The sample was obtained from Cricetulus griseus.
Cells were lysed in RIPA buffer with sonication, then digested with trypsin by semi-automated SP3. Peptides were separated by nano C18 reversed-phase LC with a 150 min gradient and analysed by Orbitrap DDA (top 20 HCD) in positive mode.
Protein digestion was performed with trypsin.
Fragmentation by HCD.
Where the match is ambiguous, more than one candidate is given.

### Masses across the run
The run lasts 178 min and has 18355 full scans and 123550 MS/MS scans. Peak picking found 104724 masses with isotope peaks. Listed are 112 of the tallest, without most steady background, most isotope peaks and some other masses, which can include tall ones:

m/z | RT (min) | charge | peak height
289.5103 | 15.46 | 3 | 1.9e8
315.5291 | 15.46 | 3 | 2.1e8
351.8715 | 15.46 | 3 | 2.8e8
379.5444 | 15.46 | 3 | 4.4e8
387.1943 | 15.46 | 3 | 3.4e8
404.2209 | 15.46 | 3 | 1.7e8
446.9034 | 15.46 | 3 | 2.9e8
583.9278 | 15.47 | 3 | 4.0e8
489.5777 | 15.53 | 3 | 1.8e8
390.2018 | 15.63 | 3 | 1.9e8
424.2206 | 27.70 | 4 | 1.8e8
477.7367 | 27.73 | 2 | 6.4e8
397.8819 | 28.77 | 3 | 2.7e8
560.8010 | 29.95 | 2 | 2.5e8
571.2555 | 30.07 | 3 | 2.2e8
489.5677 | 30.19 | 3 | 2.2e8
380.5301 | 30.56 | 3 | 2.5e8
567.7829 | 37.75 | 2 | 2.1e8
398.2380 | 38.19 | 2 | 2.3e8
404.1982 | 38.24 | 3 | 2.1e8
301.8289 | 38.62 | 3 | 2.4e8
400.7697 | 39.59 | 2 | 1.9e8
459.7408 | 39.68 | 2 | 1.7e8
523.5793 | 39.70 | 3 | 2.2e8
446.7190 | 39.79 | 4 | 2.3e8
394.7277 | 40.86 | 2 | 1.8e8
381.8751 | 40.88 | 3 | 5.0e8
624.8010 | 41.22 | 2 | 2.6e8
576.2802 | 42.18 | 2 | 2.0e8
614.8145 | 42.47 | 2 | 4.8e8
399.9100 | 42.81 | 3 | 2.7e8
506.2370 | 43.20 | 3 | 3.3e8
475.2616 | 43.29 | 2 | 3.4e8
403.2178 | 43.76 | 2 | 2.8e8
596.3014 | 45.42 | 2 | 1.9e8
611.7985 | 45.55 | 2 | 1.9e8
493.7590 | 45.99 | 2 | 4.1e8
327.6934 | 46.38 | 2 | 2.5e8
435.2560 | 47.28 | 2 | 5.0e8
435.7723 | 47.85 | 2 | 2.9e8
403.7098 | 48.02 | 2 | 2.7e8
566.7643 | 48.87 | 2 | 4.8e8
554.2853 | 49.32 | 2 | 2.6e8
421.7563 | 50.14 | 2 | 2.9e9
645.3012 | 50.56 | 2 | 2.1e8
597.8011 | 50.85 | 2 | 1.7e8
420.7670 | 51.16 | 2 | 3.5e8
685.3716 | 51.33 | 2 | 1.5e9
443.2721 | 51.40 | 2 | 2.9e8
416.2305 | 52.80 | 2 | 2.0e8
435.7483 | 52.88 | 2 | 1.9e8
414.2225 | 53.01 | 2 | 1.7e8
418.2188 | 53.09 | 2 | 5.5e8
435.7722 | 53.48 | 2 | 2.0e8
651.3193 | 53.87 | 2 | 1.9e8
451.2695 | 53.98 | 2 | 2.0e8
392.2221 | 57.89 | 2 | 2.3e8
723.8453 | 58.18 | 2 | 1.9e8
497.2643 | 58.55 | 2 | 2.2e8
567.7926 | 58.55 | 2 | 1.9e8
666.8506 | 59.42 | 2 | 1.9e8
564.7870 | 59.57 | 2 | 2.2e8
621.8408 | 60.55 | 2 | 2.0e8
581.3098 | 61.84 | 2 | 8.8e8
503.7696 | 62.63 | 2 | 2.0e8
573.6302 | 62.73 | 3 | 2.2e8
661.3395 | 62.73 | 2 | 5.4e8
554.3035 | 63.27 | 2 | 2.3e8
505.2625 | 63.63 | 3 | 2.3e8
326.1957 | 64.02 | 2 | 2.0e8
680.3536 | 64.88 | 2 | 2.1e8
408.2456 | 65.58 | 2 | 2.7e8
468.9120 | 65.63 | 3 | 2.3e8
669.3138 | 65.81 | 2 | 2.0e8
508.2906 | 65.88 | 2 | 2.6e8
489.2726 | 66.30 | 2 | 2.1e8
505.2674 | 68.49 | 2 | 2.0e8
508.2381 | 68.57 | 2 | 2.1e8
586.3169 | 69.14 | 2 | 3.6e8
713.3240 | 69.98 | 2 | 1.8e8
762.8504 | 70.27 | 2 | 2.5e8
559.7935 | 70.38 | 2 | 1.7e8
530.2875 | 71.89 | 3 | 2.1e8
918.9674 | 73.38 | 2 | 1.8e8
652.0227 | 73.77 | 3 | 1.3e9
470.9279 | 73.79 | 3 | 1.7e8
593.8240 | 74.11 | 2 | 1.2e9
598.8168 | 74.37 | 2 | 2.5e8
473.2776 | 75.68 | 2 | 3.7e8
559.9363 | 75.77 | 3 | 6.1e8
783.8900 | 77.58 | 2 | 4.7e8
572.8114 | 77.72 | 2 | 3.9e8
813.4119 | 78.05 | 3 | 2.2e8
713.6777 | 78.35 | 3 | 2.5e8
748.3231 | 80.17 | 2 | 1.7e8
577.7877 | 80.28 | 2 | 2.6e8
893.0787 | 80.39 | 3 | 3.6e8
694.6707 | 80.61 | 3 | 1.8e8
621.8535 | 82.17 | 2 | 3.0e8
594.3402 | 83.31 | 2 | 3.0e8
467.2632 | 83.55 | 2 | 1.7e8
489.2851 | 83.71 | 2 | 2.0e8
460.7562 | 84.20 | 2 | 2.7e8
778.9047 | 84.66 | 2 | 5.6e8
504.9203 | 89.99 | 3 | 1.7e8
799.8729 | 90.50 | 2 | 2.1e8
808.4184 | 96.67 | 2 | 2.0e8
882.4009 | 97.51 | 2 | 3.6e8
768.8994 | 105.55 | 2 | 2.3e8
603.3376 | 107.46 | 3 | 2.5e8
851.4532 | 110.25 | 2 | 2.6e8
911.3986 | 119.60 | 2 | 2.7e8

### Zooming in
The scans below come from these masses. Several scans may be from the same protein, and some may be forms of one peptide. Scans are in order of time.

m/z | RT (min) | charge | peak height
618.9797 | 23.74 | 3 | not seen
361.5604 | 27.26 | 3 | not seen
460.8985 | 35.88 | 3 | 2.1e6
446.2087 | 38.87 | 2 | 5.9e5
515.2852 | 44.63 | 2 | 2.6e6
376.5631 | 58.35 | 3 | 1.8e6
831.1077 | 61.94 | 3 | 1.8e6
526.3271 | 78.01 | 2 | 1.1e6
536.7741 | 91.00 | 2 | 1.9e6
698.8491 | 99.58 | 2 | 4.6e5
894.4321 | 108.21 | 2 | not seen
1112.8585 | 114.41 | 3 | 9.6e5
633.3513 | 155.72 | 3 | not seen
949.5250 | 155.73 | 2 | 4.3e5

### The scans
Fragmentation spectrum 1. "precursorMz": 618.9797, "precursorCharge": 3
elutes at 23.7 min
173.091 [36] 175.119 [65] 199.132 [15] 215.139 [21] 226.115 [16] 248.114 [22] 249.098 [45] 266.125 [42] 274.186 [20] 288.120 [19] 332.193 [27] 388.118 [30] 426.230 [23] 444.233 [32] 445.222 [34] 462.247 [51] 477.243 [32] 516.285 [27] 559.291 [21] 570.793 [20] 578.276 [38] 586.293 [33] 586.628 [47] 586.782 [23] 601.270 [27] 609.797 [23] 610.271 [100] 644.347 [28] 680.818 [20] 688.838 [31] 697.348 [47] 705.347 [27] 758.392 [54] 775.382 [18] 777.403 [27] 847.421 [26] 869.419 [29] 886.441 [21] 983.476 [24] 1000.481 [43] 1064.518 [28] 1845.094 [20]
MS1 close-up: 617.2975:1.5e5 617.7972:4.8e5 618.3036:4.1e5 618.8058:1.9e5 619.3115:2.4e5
Candidate: QHPVPPAQNQNQNQVR (99%)
Peak identities: 175.119 (y1+); 274.186 (y2+); 516.285 (y4+); 644.347 (y5+); 758.392 (y6+); 886.441 (y7+); 1000.481 (y8+); 697.348 (y12++); 266.125 (b2+); 462.247 (b4+); 559.291 (b5+); 869.419 (y7-NH3+); 983.476 (y8-NH3+); 688.838 (y12-NH3++); 248.114 (b2-H2O+); 249.098 (b2-NH3+); 444.233 (b4-H2O+); 445.222 (b4-NH3+)

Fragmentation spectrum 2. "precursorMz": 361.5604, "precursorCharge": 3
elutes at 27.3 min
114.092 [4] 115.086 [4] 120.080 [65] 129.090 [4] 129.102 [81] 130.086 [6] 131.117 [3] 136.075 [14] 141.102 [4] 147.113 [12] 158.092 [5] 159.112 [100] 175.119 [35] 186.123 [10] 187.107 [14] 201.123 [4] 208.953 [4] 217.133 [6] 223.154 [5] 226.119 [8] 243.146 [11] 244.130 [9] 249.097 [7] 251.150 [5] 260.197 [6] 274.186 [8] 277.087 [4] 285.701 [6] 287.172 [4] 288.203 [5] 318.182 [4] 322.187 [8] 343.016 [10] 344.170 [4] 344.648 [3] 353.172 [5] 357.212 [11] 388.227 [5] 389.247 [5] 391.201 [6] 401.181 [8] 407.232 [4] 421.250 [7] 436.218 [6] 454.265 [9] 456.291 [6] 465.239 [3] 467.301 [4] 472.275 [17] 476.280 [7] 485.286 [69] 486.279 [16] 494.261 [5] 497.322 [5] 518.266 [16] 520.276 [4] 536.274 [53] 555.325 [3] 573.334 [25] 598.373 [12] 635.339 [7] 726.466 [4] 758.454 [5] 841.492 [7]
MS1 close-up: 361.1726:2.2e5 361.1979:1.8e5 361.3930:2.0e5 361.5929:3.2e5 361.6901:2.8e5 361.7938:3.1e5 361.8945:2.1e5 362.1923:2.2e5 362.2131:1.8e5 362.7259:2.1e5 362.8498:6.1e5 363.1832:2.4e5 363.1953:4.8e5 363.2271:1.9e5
Candidate: LKDKIPNVR (99%)
Peak identities: 175.119 (y1+); 274.186 (y2+); 388.227 (y3+); 485.286 (y4+); 243.146 (y4++); 598.373 (y5+); 726.466 (y6+); 841.492 (y7+); 421.250 (y7++); 357.212 (b3+); 158.092 (y1-NH3+); 467.301 (b4-H2O+); 454.265 (internal DKIP)

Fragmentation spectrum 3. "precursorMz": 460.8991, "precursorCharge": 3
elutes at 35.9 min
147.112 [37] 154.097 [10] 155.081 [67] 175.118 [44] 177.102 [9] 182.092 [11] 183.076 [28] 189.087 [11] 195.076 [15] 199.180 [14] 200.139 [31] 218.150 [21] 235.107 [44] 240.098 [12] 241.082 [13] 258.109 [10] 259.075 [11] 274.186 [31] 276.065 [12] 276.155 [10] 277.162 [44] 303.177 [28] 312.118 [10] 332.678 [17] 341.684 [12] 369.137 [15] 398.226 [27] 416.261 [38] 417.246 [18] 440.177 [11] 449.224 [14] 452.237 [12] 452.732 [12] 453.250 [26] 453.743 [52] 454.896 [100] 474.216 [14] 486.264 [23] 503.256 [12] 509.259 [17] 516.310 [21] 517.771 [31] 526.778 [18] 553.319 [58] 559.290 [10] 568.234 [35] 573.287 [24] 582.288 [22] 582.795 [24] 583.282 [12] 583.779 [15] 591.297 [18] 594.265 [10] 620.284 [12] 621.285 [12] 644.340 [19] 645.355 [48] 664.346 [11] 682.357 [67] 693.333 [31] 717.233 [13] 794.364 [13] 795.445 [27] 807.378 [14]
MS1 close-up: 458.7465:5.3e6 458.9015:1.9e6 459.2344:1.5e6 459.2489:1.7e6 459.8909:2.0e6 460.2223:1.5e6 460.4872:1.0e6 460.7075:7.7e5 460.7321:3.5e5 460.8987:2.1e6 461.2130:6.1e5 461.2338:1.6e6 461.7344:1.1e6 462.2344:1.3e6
Candidate: QAEEQIEHLQR (99%)
Peak identities: 175.118 (y1+); 303.177 (y2+); 416.261 (y3+); 553.319 (y4+); 277.162 (y4++); 682.357 (y5+); 341.684 (y5++); 795.445 (y6+); 398.226 (y6++); 526.778 (y8++); 591.297 (y9++); 664.346 (y5-H2O+); 332.678 (y5-H2O++); 453.250 (y7-H2O++); 453.743 (y7-NH3++); 517.771 (y8-H2O++); 582.288 (y9-H2O++); 182.092 (b2-H2O+); 183.076 (b2-NH3+); 312.118 (b3-NH3+); 440.177 (b4-H2O+); 568.234 (b5-H2O+); 474.216 (b8-H2O++); 454.896 (p-H2O+++); 240.098 (internal EQ-H2O); 258.109 (internal EQ); 582.795 (y9-H2O++ 13C)

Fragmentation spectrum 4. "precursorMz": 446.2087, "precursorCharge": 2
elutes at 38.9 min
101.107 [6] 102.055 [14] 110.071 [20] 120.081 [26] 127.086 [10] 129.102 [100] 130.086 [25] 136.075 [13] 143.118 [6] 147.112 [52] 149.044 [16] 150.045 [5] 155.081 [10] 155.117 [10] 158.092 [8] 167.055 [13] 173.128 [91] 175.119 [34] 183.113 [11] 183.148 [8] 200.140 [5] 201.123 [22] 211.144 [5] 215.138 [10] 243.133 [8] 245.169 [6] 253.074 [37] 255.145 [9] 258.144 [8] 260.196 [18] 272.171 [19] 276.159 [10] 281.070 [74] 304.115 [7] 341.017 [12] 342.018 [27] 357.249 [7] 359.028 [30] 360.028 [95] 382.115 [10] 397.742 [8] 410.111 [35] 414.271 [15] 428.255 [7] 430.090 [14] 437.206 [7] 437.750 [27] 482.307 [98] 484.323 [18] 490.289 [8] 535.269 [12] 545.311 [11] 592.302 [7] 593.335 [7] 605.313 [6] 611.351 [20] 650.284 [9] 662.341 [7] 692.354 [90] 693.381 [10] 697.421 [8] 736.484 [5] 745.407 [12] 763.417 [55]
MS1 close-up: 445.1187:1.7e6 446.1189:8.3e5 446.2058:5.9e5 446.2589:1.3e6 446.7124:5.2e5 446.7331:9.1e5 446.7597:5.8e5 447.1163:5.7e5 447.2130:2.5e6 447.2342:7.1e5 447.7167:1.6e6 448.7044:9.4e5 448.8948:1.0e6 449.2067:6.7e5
Candidate: C(+39.99)HEPLPR (45%)
Peak identities: 175.119 (y1+); 272.171 (y2+); 482.307 (y4+); 611.351 (y5+); 281.070 (b2+); 410.111 (b3+); 158.092 (y1-NH3+); 255.145 (y2-NH3+); 593.335 (y5-H2O+); 253.074 (a2+); 382.115 (a3+); 437.206 (p-H2O++); 102.055 (imm(E)); 110.071 (imm(H))

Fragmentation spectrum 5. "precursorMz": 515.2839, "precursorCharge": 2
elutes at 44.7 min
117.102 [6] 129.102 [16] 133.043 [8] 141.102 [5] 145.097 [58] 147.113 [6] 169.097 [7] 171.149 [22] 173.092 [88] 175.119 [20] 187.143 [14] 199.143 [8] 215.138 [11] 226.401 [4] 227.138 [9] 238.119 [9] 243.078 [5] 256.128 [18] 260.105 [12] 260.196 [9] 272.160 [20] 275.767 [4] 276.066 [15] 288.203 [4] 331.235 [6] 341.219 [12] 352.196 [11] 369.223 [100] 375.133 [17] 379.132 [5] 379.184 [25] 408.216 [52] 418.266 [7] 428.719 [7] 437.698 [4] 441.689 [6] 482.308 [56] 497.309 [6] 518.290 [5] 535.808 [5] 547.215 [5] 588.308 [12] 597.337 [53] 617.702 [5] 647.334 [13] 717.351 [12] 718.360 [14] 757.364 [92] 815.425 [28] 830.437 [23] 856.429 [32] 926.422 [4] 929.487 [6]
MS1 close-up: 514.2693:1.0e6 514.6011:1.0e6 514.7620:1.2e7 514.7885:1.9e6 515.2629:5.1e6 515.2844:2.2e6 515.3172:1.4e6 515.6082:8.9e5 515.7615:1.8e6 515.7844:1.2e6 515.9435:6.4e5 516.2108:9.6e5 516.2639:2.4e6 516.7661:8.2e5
Candidate: LTPAEETLR (90%)
Peak identities: 175.119 (y1+); 288.203 (y2+); 518.290 (y4+); 647.334 (y5+); 815.425 (y7+); 408.216 (y7++); 215.138 (b2+); 187.143 (a2+)
Another precursor seems to contribute: TAVC(+57.02)DIPPR, charge 2, m/z 514.76; its peaks: 173.092 (b2+); 272.160 (b3+); 369.223 (y3+); 482.308 (y4+); 547.215 (b5+); 597.337 (y5+); 757.364 (y6+); 856.429 (y7+)

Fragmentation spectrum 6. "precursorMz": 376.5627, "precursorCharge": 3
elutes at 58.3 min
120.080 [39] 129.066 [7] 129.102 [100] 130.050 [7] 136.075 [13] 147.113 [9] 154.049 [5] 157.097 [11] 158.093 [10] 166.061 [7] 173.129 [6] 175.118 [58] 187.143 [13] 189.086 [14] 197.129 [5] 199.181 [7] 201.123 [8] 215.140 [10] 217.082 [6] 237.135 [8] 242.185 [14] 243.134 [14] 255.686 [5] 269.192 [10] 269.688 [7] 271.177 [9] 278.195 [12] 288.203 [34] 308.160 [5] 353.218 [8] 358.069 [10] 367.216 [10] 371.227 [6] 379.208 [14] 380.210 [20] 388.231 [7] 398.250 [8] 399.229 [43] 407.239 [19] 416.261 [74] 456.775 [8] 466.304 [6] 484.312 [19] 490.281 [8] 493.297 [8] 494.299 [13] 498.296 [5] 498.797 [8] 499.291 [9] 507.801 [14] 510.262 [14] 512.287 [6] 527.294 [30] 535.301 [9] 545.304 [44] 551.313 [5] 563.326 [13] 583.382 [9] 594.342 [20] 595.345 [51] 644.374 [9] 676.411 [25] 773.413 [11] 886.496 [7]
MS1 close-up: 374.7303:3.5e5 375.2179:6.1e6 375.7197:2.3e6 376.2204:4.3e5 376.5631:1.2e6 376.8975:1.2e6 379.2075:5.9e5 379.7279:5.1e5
Candidate: LKLEVEQLR (99%)
Peak identities: 175.118 (y1+); 288.203 (y2+); 416.261 (y3+); 545.304 (y4+); 644.374 (y5+); 773.413 (y6+); 886.496 (y7+); 507.801 (y8++); 242.185 (b2+); 484.312 (b4+); 583.382 (b5+); 158.093 (y1-NH3+); 271.177 (y2-NH3+); 398.250 (y3-H2O+); 399.229 (y3-NH3+); 527.294 (y4-H2O+); 498.797 (y8-H2O++); 499.291 (y8-NH3++); 466.304 (b4-H2O+); 353.218 (internal KLE-H2O); 371.227 (internal KLE)

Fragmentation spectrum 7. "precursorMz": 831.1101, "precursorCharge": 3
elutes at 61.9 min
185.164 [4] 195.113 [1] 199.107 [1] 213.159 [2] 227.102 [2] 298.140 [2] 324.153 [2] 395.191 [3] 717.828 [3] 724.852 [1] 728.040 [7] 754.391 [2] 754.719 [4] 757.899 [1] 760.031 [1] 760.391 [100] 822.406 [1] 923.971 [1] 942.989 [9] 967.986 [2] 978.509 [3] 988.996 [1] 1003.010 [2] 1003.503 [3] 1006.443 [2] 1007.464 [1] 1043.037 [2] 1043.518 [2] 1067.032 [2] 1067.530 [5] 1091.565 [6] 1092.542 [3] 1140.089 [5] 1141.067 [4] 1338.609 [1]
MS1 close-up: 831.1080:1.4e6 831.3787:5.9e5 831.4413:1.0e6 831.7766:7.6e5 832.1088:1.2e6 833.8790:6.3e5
Candidate: LVPPEAPSSVGTGSPQRPSLTSAQK (90%)
Peak identities: 757.899 (y15++); 942.989 (y19++); 978.509 (y20++); 1043.037 (y21++); 1091.565 (y22++); 728.040 (y22+++); 1140.089 (y23++); 760.391 (y23+++); 213.159 (b2+); 185.164 (a2+)

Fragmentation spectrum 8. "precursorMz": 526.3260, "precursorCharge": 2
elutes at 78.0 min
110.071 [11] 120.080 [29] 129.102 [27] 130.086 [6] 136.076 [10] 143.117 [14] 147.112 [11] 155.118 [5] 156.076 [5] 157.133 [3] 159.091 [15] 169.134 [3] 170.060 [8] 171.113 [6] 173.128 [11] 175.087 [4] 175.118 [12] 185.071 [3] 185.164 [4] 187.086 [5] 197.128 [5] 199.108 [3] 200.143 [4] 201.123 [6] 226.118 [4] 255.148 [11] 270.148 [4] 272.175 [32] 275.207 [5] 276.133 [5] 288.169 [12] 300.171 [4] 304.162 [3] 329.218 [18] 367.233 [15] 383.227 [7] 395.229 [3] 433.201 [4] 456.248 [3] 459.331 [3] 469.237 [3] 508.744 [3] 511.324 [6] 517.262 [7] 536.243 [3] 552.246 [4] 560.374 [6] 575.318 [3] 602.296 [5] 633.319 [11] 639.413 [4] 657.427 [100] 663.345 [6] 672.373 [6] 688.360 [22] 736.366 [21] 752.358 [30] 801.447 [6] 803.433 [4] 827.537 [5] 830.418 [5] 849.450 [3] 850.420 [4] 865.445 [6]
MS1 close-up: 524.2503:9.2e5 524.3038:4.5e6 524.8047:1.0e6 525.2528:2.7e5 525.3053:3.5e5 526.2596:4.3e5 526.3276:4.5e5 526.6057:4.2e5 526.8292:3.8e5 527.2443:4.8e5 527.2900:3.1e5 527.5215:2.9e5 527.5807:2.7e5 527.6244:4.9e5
Candidate: (-17.03)-QLGLPTALKK (99%)
Peak identities: 147.112 (y1+); 275.207 (y2+); 459.331 (y4+); 560.374 (y5+); 657.427 (y6+); 329.218 (y6++); 827.537 (y8+); 395.229 (b4+); 129.102 (y1-H2O+); 130.086 (y1-NH3+); 272.175 (y5-NH3++); 639.413 (y6-H2O+); 575.318 (b6-H2O+); 197.128 (a2+); 367.233 (a4+); 383.227 (internal LPTA); 511.324 (internal PTALK)

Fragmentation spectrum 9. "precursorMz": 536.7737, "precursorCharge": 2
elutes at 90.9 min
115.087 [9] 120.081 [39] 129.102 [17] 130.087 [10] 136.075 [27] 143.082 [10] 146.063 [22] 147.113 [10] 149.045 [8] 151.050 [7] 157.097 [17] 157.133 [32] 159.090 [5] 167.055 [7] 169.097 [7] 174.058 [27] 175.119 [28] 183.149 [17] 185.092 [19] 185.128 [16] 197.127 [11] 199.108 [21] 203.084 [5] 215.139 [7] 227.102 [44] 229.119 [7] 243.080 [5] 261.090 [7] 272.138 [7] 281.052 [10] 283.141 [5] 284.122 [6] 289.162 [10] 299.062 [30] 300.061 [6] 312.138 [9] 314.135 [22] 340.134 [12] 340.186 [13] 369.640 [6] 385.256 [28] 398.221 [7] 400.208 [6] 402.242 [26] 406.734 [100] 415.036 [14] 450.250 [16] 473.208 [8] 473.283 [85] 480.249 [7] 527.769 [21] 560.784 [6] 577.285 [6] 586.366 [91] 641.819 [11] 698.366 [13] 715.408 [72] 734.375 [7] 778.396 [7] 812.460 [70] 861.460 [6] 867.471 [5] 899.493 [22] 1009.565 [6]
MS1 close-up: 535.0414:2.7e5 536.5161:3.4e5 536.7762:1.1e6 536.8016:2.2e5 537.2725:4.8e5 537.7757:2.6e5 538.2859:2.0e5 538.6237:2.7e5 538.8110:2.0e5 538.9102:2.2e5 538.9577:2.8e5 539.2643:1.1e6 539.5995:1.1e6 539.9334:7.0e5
Candidate: (+42.01)-MSPEIALNR (99%)
Peak identities: 175.119 (y1+); 289.162 (y2+); 402.242 (y3+); 473.283 (y4+); 586.366 (y5+); 715.408 (y6+); 812.460 (y7+); 406.734 (y7++); 899.493 (y8+); 450.250 (y8++); 174.058 (b1+); 261.090 (b2+); 272.138 (y2-NH3+); 398.221 (y7-NH3++); 243.080 (b2-H2O+); 340.134 (b3-H2O+); 146.063 (a1+); 527.769 (p-H2O++); 157.097 (internal SP-CO); 157.133 (internal IA-CO); 185.092 (internal SP); 185.128 (internal IA); 199.108 (internal PE-CO); 227.102 (internal PE); 314.135 (internal SPE); 340.186 (internal PEI)

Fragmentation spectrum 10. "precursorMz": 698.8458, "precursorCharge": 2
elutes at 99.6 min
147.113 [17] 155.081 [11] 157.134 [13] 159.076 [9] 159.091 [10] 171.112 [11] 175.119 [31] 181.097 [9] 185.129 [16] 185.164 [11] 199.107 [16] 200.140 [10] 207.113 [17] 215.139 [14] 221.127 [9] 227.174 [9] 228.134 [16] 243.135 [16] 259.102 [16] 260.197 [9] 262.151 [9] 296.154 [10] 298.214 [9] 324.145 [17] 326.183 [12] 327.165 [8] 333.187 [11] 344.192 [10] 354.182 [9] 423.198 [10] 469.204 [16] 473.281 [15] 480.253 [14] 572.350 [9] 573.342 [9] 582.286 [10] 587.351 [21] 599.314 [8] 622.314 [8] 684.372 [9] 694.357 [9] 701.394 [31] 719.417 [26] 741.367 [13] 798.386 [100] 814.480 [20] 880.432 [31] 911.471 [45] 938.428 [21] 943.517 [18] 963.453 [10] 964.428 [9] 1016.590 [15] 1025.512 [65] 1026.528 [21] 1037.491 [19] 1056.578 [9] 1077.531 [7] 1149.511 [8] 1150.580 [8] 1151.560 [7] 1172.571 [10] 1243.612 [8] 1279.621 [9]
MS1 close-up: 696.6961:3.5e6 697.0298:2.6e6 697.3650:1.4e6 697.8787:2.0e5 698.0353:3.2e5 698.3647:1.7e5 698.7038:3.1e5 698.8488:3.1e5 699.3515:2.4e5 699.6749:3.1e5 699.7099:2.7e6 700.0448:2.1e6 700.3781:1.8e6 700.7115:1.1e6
Candidate: GSGGLNLGNFFASR (99%)
Peak identities: 175.119 (y1+); 262.151 (y2+); 333.187 (y3+); 480.253 (y4+); 741.367 (y6+); 798.386 (y7+); 911.471 (y8+); 1025.512 (y9+); 259.102 (b4+); 599.314 (b7+); 469.204 (b6-NH3+); 582.286 (b7-NH3+); 228.134 (internal GGL)

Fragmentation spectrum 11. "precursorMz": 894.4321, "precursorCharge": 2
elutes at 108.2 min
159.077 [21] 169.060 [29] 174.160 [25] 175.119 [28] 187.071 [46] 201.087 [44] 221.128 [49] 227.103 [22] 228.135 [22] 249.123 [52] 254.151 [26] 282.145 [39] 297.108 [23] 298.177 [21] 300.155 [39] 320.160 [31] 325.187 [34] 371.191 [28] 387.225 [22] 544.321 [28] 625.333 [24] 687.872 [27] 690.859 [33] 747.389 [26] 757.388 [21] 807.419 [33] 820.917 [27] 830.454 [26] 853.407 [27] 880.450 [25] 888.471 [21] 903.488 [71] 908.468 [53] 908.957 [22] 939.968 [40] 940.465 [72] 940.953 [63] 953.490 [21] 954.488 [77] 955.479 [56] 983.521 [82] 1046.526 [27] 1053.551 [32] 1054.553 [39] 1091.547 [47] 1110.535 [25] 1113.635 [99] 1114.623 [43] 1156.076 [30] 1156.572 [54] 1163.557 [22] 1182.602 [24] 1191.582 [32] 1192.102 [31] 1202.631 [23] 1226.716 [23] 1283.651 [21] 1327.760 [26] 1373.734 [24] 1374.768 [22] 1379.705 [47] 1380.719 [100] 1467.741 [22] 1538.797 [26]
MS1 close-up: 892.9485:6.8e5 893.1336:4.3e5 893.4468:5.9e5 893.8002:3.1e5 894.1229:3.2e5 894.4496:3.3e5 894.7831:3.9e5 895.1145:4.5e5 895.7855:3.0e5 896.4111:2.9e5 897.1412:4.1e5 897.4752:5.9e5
Candidate: none found
Several fragments fit a peptide of similar m/z: EGLAESEPMIC(+57.02)HTLPLPEGFQVVK, charge 3, m/z 894.45; its peaks: 187.071 (b2+); 300.155 (b3+); 371.191 (b4+); 903.488 (y8+); 1113.635 (y10+); 1226.716 (y11+); 1327.760 (y12+)

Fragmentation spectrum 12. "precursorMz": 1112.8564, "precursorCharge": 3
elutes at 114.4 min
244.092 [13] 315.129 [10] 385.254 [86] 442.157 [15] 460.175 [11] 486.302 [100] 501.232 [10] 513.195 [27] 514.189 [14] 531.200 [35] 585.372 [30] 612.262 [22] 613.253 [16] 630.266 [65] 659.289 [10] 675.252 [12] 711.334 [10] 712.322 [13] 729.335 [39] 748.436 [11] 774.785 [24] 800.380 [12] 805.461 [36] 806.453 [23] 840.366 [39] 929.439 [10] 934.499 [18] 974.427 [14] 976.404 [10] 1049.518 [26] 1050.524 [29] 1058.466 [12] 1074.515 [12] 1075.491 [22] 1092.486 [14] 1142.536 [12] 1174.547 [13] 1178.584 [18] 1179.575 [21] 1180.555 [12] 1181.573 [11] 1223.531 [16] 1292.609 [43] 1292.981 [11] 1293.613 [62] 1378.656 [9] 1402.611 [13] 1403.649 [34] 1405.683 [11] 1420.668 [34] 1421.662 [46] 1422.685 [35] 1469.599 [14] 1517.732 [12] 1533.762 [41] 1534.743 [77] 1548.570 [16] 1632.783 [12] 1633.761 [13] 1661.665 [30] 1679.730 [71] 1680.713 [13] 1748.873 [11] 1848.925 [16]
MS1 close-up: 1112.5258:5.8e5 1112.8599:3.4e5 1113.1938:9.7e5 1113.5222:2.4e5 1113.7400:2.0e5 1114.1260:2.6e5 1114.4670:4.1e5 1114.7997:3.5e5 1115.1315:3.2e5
Candidate: ESDQAVVAQDVNMTTNVLQNEDEGYVTPLR with an M+1 precursor (55%) or ESDQAVVAQDVNMTTN(+0.98)VLQNEDEGYVTPLR (15%) or ESDQAVVAQDVN(+0.98)MTTNVLQNEDEGYVTPLR (10%) or ESDQAVVAQDVNMTTNVLQN(+0.98)EDEGYVTPLR (5%)
Peak identities, assuming the first: 385.254 (y3+); 486.302 (y4+); 585.372 (y5+); 748.436 (y6+); 805.461 (y7+); 934.499 (y8+); 1049.518 (y9+); 1178.584 (y10+); 1292.609 (y11+); 1420.668 (y12+); 1533.762 (y13+); 460.175 (b4+); 531.200 (b5+); 630.266 (b6+); 729.335 (b7+); 800.380 (b8+); 1142.536 (b11+); 1403.649 (y12-NH3+); 442.157 (b4-H2O+); 513.195 (b5-H2O+); 612.262 (b6-H2O+); 613.253 (b6-NH3+); 711.334 (b7-H2O+); 712.322 (b7-NH3+); 244.092 (internal DQ); 315.129 (internal DQA); 1050.524 (y9+ 13C); 1293.613 (y11+ 13C); 1421.662 (y12+ 13C)

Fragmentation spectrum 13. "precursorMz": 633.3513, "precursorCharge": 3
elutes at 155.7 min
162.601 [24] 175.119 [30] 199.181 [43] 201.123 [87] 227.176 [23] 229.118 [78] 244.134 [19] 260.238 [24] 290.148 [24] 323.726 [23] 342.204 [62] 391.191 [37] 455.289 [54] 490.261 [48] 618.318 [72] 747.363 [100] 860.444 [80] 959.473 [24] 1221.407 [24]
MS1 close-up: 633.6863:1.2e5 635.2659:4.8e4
Candidate: DLLLLLDEILEQVTDR (99%)
Peak identities: 175.119 (y1+); 290.148 (y2+); 391.191 (y3+); 490.261 (y4+); 618.318 (y5+); 747.363 (y6+); 860.444 (y7+); 229.118 (b2+); 342.204 (b3+); 455.289 (b4+); 201.123 (a2+); 199.181 (internal LL-CO); 227.176 (internal LL)

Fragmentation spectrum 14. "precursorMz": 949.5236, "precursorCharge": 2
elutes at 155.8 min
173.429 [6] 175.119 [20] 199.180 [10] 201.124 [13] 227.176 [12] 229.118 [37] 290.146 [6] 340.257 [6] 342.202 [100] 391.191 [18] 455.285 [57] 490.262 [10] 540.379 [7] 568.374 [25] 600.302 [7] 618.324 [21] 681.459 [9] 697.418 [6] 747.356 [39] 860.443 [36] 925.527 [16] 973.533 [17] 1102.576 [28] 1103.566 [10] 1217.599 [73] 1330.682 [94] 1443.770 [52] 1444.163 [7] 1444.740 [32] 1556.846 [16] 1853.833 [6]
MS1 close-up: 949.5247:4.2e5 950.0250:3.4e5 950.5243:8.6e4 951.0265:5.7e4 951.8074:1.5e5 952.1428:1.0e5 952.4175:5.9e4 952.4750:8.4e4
The same neutral mass as scan 13, in a different charge state and at about the same time. Shared peaks include scan 13's b4+, y1+, y2+, y3+, y4+, y5+, y6+ and y7+.
Candidate: DLLLLLDEILEQVTDR (99%)
Peak identities: 175.119 (y1+); 290.146 (y2+); 391.191 (y3+); 490.262 (y4+); 618.324 (y5+); 747.356 (y6+); 860.443 (y7+); 973.533 (y8+); 1102.576 (y9+); 1217.599 (y10+); 1330.682 (y11+); 1443.770 (y12+); 1556.846 (y13+); 229.118 (b2+); 342.202 (b3+); 455.285 (b4+); 568.374 (b5+); 681.459 (b6+); 925.527 (b8+); 600.302 (y5-H2O+); 201.124 (a2+); 540.379 (a5+); 199.180 (internal LL-CO); 227.176 (internal LL); 340.257 (internal LLL)

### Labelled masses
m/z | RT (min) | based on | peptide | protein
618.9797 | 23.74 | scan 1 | QHPVPPAQNQNQNQVR | Zyx
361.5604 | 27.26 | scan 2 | LKDKIPNVR | Ncapg
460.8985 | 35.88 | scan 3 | QAEEQIEHLQR | Rnf40
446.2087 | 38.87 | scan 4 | C(+39.99)HEPLPR (only a guess) | Zyx, if the peptide is right
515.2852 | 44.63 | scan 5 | LTPAEETLR | CUNH7orf50
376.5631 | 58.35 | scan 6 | LKLEVEQLR | Gng11
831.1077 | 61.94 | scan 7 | LVPPEAPSSVGTGSPQRPSLTSAQK | Zyx
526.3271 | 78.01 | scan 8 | (-17.03)-QLGLPTALKK | Mrto4
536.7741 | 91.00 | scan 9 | (+42.01)-MSPEIALNR | Babam2
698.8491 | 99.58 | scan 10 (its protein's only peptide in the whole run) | GSGGLNLGNFFASR | Pam (rests on one peptide)
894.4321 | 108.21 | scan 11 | no label | -
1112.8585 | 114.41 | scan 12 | ESDQAVVAQDVNMTTNVLQNEDEGYVTPLR with an M+1 precursor (modification uncertain) | Ncapg
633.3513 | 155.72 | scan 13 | DLLLLLDEILEQVTDR | Ncapg
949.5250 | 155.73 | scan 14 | DLLLLLDEILEQVTDR | Ncapg

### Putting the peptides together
- Scans 1 and 7: 2 peptides of Zyxin (Zyx, A0A8C2L6K0). These scans cover residues 287-311 and 321-336 of its 579 residues. Scan 4 may belong here too.
- Scans 2, 12, 13 and 14: 3 peptides of Condensin complex subunit 3 isoform X1 (Ncapg, A0A9J7EZH4). These scans cover residues 150-158, 863-878 and 897-926 of its 1003 residues.